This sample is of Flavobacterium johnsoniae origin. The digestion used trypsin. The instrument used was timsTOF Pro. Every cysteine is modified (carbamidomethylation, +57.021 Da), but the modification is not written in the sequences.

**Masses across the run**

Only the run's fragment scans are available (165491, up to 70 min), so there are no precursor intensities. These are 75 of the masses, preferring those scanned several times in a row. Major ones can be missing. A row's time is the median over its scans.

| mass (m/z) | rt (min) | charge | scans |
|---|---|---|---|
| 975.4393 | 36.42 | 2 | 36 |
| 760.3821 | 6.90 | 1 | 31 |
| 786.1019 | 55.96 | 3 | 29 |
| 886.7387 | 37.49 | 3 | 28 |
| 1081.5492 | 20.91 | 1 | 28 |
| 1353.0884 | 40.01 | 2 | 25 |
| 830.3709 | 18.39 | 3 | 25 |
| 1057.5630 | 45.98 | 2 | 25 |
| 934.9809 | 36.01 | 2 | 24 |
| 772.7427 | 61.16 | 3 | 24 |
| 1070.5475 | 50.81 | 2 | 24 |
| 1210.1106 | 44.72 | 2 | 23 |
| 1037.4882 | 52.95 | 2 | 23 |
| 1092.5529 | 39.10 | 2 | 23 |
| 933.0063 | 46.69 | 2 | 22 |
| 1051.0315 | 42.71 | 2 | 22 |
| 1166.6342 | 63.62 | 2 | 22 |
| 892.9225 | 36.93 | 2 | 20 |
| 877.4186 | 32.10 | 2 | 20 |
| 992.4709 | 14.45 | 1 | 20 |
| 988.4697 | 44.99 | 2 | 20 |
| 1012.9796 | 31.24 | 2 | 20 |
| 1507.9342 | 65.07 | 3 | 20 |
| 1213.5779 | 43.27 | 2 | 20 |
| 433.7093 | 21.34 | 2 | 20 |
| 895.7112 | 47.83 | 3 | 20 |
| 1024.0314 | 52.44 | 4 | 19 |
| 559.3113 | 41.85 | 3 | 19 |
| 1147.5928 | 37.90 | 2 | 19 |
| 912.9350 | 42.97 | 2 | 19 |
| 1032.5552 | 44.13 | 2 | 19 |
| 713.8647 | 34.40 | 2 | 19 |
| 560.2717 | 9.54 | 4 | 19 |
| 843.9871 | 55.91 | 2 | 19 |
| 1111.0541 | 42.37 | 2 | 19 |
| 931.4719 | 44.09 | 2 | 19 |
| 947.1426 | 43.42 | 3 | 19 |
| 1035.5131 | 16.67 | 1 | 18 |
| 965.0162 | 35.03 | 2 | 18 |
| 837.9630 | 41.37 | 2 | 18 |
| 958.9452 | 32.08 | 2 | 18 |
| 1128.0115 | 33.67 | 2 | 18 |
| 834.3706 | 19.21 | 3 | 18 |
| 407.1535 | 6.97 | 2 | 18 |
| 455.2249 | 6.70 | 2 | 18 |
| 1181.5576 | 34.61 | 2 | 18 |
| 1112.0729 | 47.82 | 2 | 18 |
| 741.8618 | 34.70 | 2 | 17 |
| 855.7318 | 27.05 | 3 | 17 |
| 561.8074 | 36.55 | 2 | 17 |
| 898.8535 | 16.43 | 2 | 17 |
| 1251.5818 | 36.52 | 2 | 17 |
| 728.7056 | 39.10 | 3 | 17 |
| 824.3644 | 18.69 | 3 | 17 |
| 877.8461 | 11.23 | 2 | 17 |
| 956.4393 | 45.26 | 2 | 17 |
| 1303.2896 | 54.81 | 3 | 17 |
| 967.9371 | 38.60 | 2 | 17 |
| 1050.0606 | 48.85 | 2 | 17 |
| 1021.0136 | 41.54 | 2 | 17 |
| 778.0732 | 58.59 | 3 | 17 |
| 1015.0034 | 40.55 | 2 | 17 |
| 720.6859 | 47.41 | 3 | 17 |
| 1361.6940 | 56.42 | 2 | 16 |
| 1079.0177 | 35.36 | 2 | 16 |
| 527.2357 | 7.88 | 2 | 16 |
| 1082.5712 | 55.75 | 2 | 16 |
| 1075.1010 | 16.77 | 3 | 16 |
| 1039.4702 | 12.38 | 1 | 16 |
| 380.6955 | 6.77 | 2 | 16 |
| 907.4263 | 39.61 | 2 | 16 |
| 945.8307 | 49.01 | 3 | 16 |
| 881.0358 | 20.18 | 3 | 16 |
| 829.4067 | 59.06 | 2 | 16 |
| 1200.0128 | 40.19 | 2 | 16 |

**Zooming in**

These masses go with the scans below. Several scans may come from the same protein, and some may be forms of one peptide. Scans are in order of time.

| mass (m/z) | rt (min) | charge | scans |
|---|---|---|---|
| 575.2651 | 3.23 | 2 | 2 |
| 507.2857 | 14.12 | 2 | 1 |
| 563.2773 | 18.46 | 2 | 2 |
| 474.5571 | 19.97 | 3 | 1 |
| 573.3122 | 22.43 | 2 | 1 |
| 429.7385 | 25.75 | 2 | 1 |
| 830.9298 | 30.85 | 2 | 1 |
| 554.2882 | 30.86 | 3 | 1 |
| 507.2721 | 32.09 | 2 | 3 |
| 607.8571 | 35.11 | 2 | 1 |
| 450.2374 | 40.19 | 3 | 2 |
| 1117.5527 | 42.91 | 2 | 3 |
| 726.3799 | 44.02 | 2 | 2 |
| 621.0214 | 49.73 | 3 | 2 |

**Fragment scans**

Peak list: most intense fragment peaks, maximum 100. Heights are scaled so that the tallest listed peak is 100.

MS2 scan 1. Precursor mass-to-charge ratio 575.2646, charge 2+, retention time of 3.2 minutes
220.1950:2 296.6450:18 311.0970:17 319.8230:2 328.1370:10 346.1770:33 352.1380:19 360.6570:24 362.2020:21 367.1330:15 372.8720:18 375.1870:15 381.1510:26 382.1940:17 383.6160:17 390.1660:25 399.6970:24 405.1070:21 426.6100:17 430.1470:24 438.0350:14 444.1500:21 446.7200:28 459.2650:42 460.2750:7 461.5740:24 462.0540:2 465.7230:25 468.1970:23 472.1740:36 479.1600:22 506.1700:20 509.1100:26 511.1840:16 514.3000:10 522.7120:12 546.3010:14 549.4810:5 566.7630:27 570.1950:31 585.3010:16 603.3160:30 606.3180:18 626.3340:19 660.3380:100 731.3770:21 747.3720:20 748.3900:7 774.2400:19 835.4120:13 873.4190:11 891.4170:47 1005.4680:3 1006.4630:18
Fragment assignments: no ion series assigned
Call: unidentified

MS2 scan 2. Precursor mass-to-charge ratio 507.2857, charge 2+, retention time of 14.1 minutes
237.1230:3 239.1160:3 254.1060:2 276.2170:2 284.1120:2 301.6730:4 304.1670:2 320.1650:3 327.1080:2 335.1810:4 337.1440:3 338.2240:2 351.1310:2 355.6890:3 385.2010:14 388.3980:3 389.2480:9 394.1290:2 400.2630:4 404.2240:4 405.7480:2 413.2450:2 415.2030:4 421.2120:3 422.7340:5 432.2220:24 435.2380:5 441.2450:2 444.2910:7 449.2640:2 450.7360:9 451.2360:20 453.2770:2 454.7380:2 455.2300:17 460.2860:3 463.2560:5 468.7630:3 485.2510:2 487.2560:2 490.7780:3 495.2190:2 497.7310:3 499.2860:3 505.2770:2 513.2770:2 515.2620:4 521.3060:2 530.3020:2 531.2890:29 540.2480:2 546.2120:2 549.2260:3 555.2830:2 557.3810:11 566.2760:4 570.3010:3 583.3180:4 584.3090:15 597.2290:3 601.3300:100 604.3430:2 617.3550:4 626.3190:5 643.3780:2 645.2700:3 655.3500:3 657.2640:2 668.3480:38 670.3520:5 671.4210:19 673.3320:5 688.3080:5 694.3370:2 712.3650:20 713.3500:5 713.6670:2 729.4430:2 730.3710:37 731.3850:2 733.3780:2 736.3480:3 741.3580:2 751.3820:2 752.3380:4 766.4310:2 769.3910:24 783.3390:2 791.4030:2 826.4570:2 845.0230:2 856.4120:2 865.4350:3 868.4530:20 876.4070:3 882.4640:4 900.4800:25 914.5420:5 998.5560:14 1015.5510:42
Fragment assignments: y3 +NKK = 389.25, y5 +PD = 601.33, y6 +E = 730.37, y8 +GI = 900.48, y8 2+ = 450.74, b4 = 413.25, y4-NH3 = 487.26, y5-H2O = 583.32, y5-NH3 = 584.31, y6-H2O = 712.37, y6-NH3 = 713.35, y8-H2O = 882.46
Call: LGIEPDNKK
Match probability: 90%

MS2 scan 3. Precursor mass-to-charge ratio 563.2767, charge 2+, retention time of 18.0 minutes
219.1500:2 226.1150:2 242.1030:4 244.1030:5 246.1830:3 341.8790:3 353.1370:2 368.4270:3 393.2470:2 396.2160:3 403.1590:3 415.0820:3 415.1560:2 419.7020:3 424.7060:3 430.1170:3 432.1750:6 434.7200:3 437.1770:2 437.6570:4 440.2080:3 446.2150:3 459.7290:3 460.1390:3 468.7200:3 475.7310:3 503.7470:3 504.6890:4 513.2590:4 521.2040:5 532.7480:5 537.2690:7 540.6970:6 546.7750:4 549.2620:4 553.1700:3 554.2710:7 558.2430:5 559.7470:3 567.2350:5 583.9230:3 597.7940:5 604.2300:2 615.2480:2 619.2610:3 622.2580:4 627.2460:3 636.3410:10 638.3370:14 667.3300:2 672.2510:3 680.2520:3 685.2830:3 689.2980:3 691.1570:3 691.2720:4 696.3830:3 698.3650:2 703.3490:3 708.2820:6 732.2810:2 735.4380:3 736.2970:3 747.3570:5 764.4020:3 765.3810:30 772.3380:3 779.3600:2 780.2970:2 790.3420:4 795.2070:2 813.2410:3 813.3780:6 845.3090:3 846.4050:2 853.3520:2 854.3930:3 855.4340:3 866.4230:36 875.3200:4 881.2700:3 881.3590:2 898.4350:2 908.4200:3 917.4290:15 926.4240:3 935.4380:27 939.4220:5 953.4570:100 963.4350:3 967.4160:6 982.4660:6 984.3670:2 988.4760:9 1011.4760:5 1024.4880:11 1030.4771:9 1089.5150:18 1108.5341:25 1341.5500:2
Fragment assignments: y2 +VK = 246.18, y3 +F = 393.25, y5 +NE = 636.34, y6 +E = 765.38, y7 +T = 866.42, y8 +S = 953.46, y9 +A = 1024.49, y6-H2O = 747.36, y7-H2O 2+ = 424.71, y8-H2O = 935.44, y8-NH3 2+ = 468.72, y9-H2O 2+ = 503.75, precursor-H2O 2+ = 554.27, internal STEN = 432.18
Call: TASTENEFVK
Match probability: 99%

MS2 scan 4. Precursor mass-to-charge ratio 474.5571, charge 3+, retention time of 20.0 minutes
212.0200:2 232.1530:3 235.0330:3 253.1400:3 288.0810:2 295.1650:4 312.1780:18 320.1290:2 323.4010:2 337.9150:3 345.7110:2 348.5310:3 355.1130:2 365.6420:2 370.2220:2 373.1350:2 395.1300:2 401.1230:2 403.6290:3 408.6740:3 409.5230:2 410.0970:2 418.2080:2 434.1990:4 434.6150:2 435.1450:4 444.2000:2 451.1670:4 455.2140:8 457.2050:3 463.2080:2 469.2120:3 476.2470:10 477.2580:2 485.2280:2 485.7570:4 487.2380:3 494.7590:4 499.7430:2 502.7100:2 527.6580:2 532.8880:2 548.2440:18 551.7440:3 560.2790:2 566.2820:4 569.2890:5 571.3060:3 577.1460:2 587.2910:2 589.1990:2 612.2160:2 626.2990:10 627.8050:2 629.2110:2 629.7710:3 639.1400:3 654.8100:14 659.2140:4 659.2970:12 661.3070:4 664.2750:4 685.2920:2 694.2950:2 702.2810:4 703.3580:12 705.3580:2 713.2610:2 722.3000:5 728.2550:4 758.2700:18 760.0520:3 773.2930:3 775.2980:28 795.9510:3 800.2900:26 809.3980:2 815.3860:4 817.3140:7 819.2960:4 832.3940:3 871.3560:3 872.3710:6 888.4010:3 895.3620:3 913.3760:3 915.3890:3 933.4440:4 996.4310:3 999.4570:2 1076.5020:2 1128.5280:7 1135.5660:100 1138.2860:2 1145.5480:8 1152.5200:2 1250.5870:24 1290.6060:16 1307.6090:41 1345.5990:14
Fragment assignments: y2 +HR = 312.18, y5 +DLY = 703.36, y6 +E = 832.39, y7 2+ +R = 494.76, y8 +F = 1135.57, y9 +D = 1250.59, y10 +G = 1307.61, y4-NH3 = 571.31, y10-NH3 = 1290.61, b6-NH3 = 702.28, b7-NH3 = 817.31, b7-H2O 2+ = 408.67, internal DFRE = 548.24
Call: NGDFREDLYHR
Match probability: 99%

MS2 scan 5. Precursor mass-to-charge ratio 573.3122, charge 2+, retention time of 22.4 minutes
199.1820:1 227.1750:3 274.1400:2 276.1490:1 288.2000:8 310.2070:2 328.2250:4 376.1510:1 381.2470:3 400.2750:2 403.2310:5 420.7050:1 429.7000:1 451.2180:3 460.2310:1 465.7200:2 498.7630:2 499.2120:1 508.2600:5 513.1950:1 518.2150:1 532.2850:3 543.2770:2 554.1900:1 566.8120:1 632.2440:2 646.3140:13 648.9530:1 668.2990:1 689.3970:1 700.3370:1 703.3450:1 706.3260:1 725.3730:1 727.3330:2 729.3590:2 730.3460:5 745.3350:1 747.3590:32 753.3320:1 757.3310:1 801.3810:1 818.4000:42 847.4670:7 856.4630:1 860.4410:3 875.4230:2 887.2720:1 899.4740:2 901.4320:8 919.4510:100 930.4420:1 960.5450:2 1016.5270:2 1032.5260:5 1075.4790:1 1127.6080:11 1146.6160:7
Fragment assignments: y2 +LR = 288.20, y3 +D = 403.23, y5 +NE = 646.31, y6 +T = 747.36, y7 +A = 818.40, y8 +T = 919.45, y8 2+ = 460.23, y9 +I = 1032.53, b2 +II = 227.18, b3 +T = 328.23, y6-H2O = 729.36, y6-NH3 = 730.35, y7-NH3 = 801.38, y8-H2O = 901.43, y8-H2O 2+ = 451.22, y9-NH3 2+ = 508.26, b3-H2O = 310.21, b4-H2O = 381.25, b7-H2O = 725.37, a2 = 199.18, internal TAT = 274.14
Call: IITATNEDLR
Match probability: 99%

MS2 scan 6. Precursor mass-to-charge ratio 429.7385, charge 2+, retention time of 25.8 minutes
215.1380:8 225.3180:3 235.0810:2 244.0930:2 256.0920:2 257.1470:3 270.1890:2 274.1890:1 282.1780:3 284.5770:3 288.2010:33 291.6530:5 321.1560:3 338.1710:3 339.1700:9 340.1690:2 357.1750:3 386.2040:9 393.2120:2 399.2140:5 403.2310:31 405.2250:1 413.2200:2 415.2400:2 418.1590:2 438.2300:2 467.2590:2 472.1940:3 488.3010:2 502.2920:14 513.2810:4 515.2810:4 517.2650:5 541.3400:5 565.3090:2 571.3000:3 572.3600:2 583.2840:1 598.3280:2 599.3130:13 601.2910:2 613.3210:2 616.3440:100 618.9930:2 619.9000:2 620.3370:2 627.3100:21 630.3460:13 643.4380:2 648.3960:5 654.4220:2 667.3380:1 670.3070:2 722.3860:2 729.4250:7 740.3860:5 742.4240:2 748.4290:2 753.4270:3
Fragment assignments: y2 +IR = 288.20, y3 +D = 403.23, y4 +V = 502.29, y5 +N = 616.34, y6 +I = 729.43, b3 +EIN = 357.18, y3-NH3 = 386.20, y5-H2O = 598.33, y5-NH3 = 599.31, b3-H2O = 339.17, b4-H2O = 438.23, b6-NH3 = 667.34, a2 = 215.14
Call: EINVDIR
Match probability: 98%

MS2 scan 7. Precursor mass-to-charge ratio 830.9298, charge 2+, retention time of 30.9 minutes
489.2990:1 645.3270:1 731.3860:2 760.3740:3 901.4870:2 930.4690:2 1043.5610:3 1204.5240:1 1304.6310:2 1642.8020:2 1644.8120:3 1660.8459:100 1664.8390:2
Fragment assignments: y6 = 645.33, y7 +D = 760.37, y9 +AV = 930.47, y10 +I = 1043.56, b6 = 731.39, b8 +AV = 901.49, b12 = 1304.63, precursor = 1660.85
Call: KNNNFIAVDCGAIPK
Match probability: 90%

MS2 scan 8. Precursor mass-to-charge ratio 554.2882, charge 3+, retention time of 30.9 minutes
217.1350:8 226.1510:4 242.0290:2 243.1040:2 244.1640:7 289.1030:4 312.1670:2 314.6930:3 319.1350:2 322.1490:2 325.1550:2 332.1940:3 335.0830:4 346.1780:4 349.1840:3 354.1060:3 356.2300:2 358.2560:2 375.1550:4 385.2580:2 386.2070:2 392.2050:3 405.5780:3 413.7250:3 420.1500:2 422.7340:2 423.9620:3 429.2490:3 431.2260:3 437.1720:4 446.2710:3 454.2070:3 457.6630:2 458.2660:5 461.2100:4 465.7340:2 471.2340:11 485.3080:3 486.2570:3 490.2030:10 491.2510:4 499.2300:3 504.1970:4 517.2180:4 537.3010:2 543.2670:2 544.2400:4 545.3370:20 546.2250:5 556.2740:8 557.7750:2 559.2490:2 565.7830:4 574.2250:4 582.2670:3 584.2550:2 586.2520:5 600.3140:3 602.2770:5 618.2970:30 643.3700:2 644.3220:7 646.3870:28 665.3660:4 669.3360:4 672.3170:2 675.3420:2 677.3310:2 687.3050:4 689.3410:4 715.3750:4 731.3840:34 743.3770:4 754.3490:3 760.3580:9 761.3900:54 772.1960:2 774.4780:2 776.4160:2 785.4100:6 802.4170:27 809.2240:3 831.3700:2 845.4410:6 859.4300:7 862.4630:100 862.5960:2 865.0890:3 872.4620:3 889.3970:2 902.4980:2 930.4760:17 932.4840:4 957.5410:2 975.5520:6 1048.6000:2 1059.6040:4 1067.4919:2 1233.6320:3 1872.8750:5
Same neutral mass as scan 7, in a different charge state and at about the same time. Recurring here: scan 7's b6, y7 and y9.
Fragment assignments: y2 +PK = 244.16, y5 +GAI = 485.31, y7 +DC = 760.36, y8 +V = 859.43, y9 +A = 930.48, y9 2+ = 465.73, b4 = 471.23, b5 +F = 618.30, b6 +I = 731.38, b7 +A = 802.42, y12-NH3 2+ = 644.32, b4-NH3 = 454.21, internal FIA = 332.19, internal NNNF = 490.20
Call: KNNNFIAVDCGAIPK
Match probability: 99%

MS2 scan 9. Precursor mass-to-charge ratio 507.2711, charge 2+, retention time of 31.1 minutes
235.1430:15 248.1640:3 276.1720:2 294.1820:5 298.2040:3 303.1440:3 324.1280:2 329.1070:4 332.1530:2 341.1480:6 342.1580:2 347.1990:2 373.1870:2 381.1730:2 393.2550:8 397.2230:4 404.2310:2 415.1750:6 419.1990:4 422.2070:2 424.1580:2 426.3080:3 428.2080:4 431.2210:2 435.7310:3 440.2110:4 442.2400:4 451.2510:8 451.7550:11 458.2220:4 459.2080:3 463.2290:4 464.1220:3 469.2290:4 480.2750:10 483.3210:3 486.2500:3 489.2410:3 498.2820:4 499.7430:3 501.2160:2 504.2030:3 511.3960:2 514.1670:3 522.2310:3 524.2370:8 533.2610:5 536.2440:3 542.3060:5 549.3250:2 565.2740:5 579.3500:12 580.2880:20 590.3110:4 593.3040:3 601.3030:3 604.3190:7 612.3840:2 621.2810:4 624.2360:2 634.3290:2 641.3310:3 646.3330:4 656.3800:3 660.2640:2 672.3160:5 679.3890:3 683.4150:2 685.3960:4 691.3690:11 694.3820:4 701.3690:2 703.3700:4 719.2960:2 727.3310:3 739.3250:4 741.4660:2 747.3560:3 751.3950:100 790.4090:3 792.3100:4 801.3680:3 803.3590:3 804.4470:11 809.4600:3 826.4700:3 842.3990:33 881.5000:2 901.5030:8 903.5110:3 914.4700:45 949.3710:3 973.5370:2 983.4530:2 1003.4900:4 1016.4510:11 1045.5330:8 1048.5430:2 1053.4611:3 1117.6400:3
Fragment assignments: y2 +FK = 294.18, y3 +V = 393.26, y4 +S = 480.28, y5 +V = 579.35, y6 +D = 694.38, y7 +G = 751.40, y8 +Y = 914.47, b6 = 621.28, y2-H2O = 276.17, a2 = 235.14
Call: VYGDVSVFK
Match probability: 99%

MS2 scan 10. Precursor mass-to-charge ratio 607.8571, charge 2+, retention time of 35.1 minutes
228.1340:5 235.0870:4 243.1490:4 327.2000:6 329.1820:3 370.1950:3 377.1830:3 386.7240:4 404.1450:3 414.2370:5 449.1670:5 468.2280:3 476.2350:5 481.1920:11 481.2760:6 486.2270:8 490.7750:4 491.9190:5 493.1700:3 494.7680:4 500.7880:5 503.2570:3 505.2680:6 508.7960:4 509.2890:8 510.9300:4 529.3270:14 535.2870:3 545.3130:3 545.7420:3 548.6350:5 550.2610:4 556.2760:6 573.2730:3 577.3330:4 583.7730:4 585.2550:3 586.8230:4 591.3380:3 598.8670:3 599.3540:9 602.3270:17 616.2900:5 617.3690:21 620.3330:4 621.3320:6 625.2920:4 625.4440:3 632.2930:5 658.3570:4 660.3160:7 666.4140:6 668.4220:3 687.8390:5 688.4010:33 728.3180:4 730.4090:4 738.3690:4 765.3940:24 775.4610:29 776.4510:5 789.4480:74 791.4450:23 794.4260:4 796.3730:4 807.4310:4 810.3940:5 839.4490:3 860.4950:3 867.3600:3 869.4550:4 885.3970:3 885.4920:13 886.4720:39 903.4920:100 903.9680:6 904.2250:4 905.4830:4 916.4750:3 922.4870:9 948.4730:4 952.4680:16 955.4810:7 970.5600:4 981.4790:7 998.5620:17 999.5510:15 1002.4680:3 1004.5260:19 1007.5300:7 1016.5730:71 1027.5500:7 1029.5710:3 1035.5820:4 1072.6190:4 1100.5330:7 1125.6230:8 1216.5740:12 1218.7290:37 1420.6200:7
Fragment assignments: y5 = 617.37, y6 +A = 688.40, y7 +T = 789.45, y8 +N = 903.49, y9 +I = 1016.57, y9 2+ = 508.80, y8-H2O = 885.49, y8-NH3 = 886.47, y9-H2O = 998.56, y9-NH3 = 999.55, precursor-NH3 2+ = 599.35, internal IN = 228.13, internal INT = 329.18
Call: VVINTASELIR
Match probability: 99%

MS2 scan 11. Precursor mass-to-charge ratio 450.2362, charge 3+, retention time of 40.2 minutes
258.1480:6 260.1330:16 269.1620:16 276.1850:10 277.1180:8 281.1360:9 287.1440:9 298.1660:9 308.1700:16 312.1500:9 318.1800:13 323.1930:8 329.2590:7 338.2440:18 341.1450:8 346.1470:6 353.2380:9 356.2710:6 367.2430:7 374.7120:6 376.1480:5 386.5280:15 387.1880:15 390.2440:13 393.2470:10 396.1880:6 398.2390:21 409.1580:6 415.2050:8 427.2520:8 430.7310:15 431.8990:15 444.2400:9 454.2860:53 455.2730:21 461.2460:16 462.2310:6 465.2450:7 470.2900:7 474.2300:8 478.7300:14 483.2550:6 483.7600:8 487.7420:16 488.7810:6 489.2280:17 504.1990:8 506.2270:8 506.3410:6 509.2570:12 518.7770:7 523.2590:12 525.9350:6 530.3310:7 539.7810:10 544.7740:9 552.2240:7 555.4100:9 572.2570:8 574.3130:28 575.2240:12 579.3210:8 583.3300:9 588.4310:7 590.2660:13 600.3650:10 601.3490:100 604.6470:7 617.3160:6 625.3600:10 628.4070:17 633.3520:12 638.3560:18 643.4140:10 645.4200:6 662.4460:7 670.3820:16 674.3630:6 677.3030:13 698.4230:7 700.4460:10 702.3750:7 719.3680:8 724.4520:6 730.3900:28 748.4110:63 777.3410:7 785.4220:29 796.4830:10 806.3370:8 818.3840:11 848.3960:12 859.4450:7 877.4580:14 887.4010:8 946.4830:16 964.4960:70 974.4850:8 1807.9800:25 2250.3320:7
Fragment assignments: y4 = 454.29, y5 +F = 601.35, y6 +F = 748.41, y6 2+ = 374.71, y7 +E = 877.46, y8 +S = 964.50, y7-H2O = 859.45, y8-H2O = 946.48, y8-NH3 2+ = 474.23, y9-H2O 2+ = 509.26, y10-H2O 2+ = 544.77, precursor-H2O 3+ = 444.24, internal FFGH = 489.23
Call: ELAASEFFGHLK
Match probability: 90%

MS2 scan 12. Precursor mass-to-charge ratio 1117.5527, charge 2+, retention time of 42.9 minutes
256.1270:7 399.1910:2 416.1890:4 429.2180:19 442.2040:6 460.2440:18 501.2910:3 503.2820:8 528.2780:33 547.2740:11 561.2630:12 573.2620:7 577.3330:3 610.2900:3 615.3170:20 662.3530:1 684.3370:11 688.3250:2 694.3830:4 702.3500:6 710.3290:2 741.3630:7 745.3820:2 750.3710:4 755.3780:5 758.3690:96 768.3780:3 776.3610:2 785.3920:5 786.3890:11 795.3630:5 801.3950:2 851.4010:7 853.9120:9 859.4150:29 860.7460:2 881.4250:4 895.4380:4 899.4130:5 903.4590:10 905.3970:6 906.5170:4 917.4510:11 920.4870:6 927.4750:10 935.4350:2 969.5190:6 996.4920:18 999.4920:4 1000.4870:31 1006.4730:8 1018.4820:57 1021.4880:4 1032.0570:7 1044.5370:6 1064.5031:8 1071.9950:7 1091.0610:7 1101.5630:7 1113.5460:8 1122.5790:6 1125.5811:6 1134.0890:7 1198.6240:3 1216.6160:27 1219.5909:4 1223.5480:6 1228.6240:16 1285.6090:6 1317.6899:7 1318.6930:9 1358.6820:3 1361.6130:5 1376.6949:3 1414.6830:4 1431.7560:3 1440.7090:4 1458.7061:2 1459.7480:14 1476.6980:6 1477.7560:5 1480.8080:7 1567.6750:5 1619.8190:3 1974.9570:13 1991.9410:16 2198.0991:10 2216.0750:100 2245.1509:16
Fragment assignments: y4 = 460.24, y5 +S = 547.27, y7 +PN = 758.37, y8 +T = 859.42, y9 +F = 1006.47, y11 +PI = 1216.62, y12 +T = 1317.69, y15 +STN = 1619.82, y16 2+ +S = 853.91, y17 2+ +V = 903.46, y18 +W = 1991.94, y18 2+ = 996.49, b3 +IEW = 429.22, b4 +V = 528.28, b5 +S = 615.32, b6 +S = 702.35, b8 +TN = 917.45, b9 +T = 1018.48, b11 +PI = 1228.62, y10-H2O = 1101.56, y11-H2O = 1198.62, y13-NH3 = 1414.68, y15-H2O 2+ = 801.40, y18-NH3 = 1974.96, b6-H2O = 684.34, b7-H2O = 785.39, b8-H2O = 899.41, b9-H2O = 1000.49, b12-NH3 = 1358.68, b13-H2O = 1458.71, y12 iso1 = 1318.69
Call: IEWVSSTNTPIFTPNSPDTK
Match probability: 99%

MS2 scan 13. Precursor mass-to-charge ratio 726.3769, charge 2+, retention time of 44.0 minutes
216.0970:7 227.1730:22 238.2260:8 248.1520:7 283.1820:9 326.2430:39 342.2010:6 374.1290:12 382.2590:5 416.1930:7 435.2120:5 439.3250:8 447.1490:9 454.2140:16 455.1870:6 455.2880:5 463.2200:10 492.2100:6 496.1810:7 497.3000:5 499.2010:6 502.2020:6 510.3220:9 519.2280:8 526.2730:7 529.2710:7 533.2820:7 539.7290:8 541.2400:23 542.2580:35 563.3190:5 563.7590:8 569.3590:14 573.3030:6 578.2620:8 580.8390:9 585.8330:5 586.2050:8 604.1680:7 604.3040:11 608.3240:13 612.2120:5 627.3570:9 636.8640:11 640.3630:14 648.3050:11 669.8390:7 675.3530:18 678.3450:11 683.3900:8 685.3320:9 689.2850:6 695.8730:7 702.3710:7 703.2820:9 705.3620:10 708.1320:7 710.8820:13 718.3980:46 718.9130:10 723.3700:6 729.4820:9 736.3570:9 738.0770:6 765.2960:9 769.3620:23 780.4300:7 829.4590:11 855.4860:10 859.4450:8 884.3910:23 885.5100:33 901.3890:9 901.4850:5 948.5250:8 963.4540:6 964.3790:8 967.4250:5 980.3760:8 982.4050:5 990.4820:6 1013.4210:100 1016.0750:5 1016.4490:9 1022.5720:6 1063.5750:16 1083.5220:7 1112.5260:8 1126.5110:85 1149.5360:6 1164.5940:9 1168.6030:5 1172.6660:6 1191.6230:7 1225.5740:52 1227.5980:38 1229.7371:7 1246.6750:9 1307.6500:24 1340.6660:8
Fragment assignments: y3 +FCK = 454.21, y4 +S = 541.24, y6 +DI = 769.36, y7 +D = 884.39, y8 +E = 1013.42, y9 +I = 1126.51, y9 2+ = 563.76, y10 +V = 1225.57, y11 2+ +L = 669.84, b2 +IL = 227.17, b3 +V = 326.24, b4 +I = 439.33, b6 +ED = 683.39, internal VIE = 342.20, internal LVIE = 455.29, internal DISF = 463.22
Call: ILVIEDDISFCK
Match probability: 99%

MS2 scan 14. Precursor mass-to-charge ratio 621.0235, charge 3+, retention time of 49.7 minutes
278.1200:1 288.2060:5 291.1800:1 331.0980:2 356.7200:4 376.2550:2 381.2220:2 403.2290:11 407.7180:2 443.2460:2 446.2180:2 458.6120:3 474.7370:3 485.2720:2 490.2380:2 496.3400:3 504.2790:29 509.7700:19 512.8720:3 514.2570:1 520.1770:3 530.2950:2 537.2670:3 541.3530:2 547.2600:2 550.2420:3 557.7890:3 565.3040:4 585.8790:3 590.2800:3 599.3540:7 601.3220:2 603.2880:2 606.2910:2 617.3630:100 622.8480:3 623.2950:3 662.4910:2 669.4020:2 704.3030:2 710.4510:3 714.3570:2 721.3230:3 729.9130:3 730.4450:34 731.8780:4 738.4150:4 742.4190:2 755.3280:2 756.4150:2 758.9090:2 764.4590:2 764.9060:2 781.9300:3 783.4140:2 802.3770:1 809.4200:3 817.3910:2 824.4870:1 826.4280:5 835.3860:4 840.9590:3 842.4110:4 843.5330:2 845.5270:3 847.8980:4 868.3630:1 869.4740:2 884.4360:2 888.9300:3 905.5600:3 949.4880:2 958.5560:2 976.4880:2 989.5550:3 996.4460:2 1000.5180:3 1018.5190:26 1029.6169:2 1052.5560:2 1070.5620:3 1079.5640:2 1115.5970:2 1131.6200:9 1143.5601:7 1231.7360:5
Fragment assignments: y2 +LR = 288.21, y3 +D = 403.23, y4 +T = 504.28, y5 +L = 617.36, y6 +I = 730.45, y7 +L = 843.53, y8 +D = 958.56, b6 = 669.40, b7 +S = 756.42, b9 +FD = 1018.52, b9 2+ = 509.77, b10 +L = 1131.62, b11 2+ +I = 622.85, b13 2+ +LT = 729.91, y5-H2O = 599.35, y6-H2O 2+ = 356.72, b7-H2O = 738.42, b8-H2O 2+ = 443.25, b9-H2O = 1000.52, b10-NH3 2+ = 557.79, internal IKNE = 485.27
Call: AIIKNESFDLILTDLR
Match probability: 99%

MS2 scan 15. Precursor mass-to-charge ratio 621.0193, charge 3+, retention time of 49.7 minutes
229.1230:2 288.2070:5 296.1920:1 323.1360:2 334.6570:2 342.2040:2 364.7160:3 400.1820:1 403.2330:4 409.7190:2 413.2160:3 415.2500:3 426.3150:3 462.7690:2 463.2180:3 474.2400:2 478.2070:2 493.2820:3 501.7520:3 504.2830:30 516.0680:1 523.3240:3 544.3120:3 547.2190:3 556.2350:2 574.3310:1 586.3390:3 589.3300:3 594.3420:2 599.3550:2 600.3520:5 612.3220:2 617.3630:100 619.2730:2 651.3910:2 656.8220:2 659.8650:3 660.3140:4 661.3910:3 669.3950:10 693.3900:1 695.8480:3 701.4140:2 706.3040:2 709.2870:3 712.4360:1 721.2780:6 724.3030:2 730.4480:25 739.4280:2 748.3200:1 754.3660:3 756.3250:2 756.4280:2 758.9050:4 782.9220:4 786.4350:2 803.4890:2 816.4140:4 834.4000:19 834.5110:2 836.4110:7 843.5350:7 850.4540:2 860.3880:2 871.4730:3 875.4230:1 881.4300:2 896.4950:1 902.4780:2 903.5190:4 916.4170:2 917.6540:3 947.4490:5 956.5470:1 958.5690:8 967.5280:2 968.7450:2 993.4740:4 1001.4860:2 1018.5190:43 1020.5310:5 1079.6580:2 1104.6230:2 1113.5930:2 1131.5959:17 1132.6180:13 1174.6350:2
The same precursor as scan 14 and at about the same time. Shared peaks include that scan's b10, y2, y3, y4, y5, y6, y7 and y8.
Fragment assignments: y2 +LR = 288.21, y3 +D = 403.23, y4 +T = 504.28, y5 +L = 617.36, y6 +I = 730.45, y7 +L = 843.54, y8 +D = 958.57, b4 = 426.32, b6 +NE = 669.40, b7 +S = 756.43, b9 +FD = 1018.52, b10 +L = 1131.60, y5-H2O = 599.36, y6-H2O = 712.44, y9-H2O 2+ = 544.31, y10-H2O = 1174.64, b5-NH3 = 523.32, b6-H2O = 651.39, b9-NH3 = 1001.49, b10-H2O = 1113.59, internal DLI = 342.20, internal SFDL = 463.22
Call: AIIKNESFDLILTDLR
Match probability: 99%

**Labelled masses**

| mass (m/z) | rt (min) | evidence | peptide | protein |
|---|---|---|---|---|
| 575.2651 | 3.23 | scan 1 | unlabelled | - |
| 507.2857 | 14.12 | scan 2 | LGIEPDNKK | Uncharacterized protein (A5FFZ4) |
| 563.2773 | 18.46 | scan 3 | TASTENEFVK | Two-component system, NtrC family, response regulator HydG (A0A1M5THR4) |
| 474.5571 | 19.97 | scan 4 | NGDFREDLYHR | Two-component system, NtrC family, response regulator HydG (A0A1M5THR4) |
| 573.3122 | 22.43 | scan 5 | IITATNEDLR | Two-component system, NtrC family, response regulator HydG (A0A1M5THR4) |
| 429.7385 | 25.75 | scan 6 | EINVDIR | Two-component system, NtrC family, response regulator HydG (A0A1M5THR4) |
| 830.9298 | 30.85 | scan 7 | KNNNFIAVDCGAIPK | Two-component system, NtrC family, response regulator HydG (A0A1M5THR4) |
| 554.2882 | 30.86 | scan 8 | KNNNFIAVDCGAIPK | Two-component system, NtrC family, response regulator HydG (A0A1M5THR4) |
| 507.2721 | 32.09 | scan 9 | VYGDVSVFK | Uncharacterized protein (A5FFZ4) |
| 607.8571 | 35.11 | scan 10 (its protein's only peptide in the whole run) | VVINTASELIR | phosphoglycolate phosphatase (A5FK46) (rests on one peptide) |
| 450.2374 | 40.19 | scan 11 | ELAASEFFGHLK | Two-component system, NtrC family, response regulator HydG (A0A1M5THR4) |
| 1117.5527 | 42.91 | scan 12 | IEWVSSTNTPIFTPNSPDTK | Hypothetical lipoprotein (A5FJZ6) |
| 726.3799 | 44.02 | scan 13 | ILVIEDDISFCK | Two-component system, NtrC family, response regulator HydG (A0A1M5THR4) |
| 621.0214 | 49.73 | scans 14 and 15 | AIIKNESFDLILTDLR | Two-component system, NtrC family, response regulator HydG (A0A1M5THR4) |

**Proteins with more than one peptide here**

- Scans 2 and 9: 2 peptides of Uncharacterized protein (Fjoh_2853, A5FFZ4). These scans cover residues 80-88 and 101-109 of its 139 residues.
- Scans 3, 4, 5, 6, 7, 8, 11, 13, 14 and 15: 8 peptides of Two-component system, NtrC family, response regulator HydG (SAMN05444388_111137, A0A1M5THR4). These scans cover residues 4-15, 39-54, 140-149, 196-222, 277-293 and 298-308 of its 453 residues.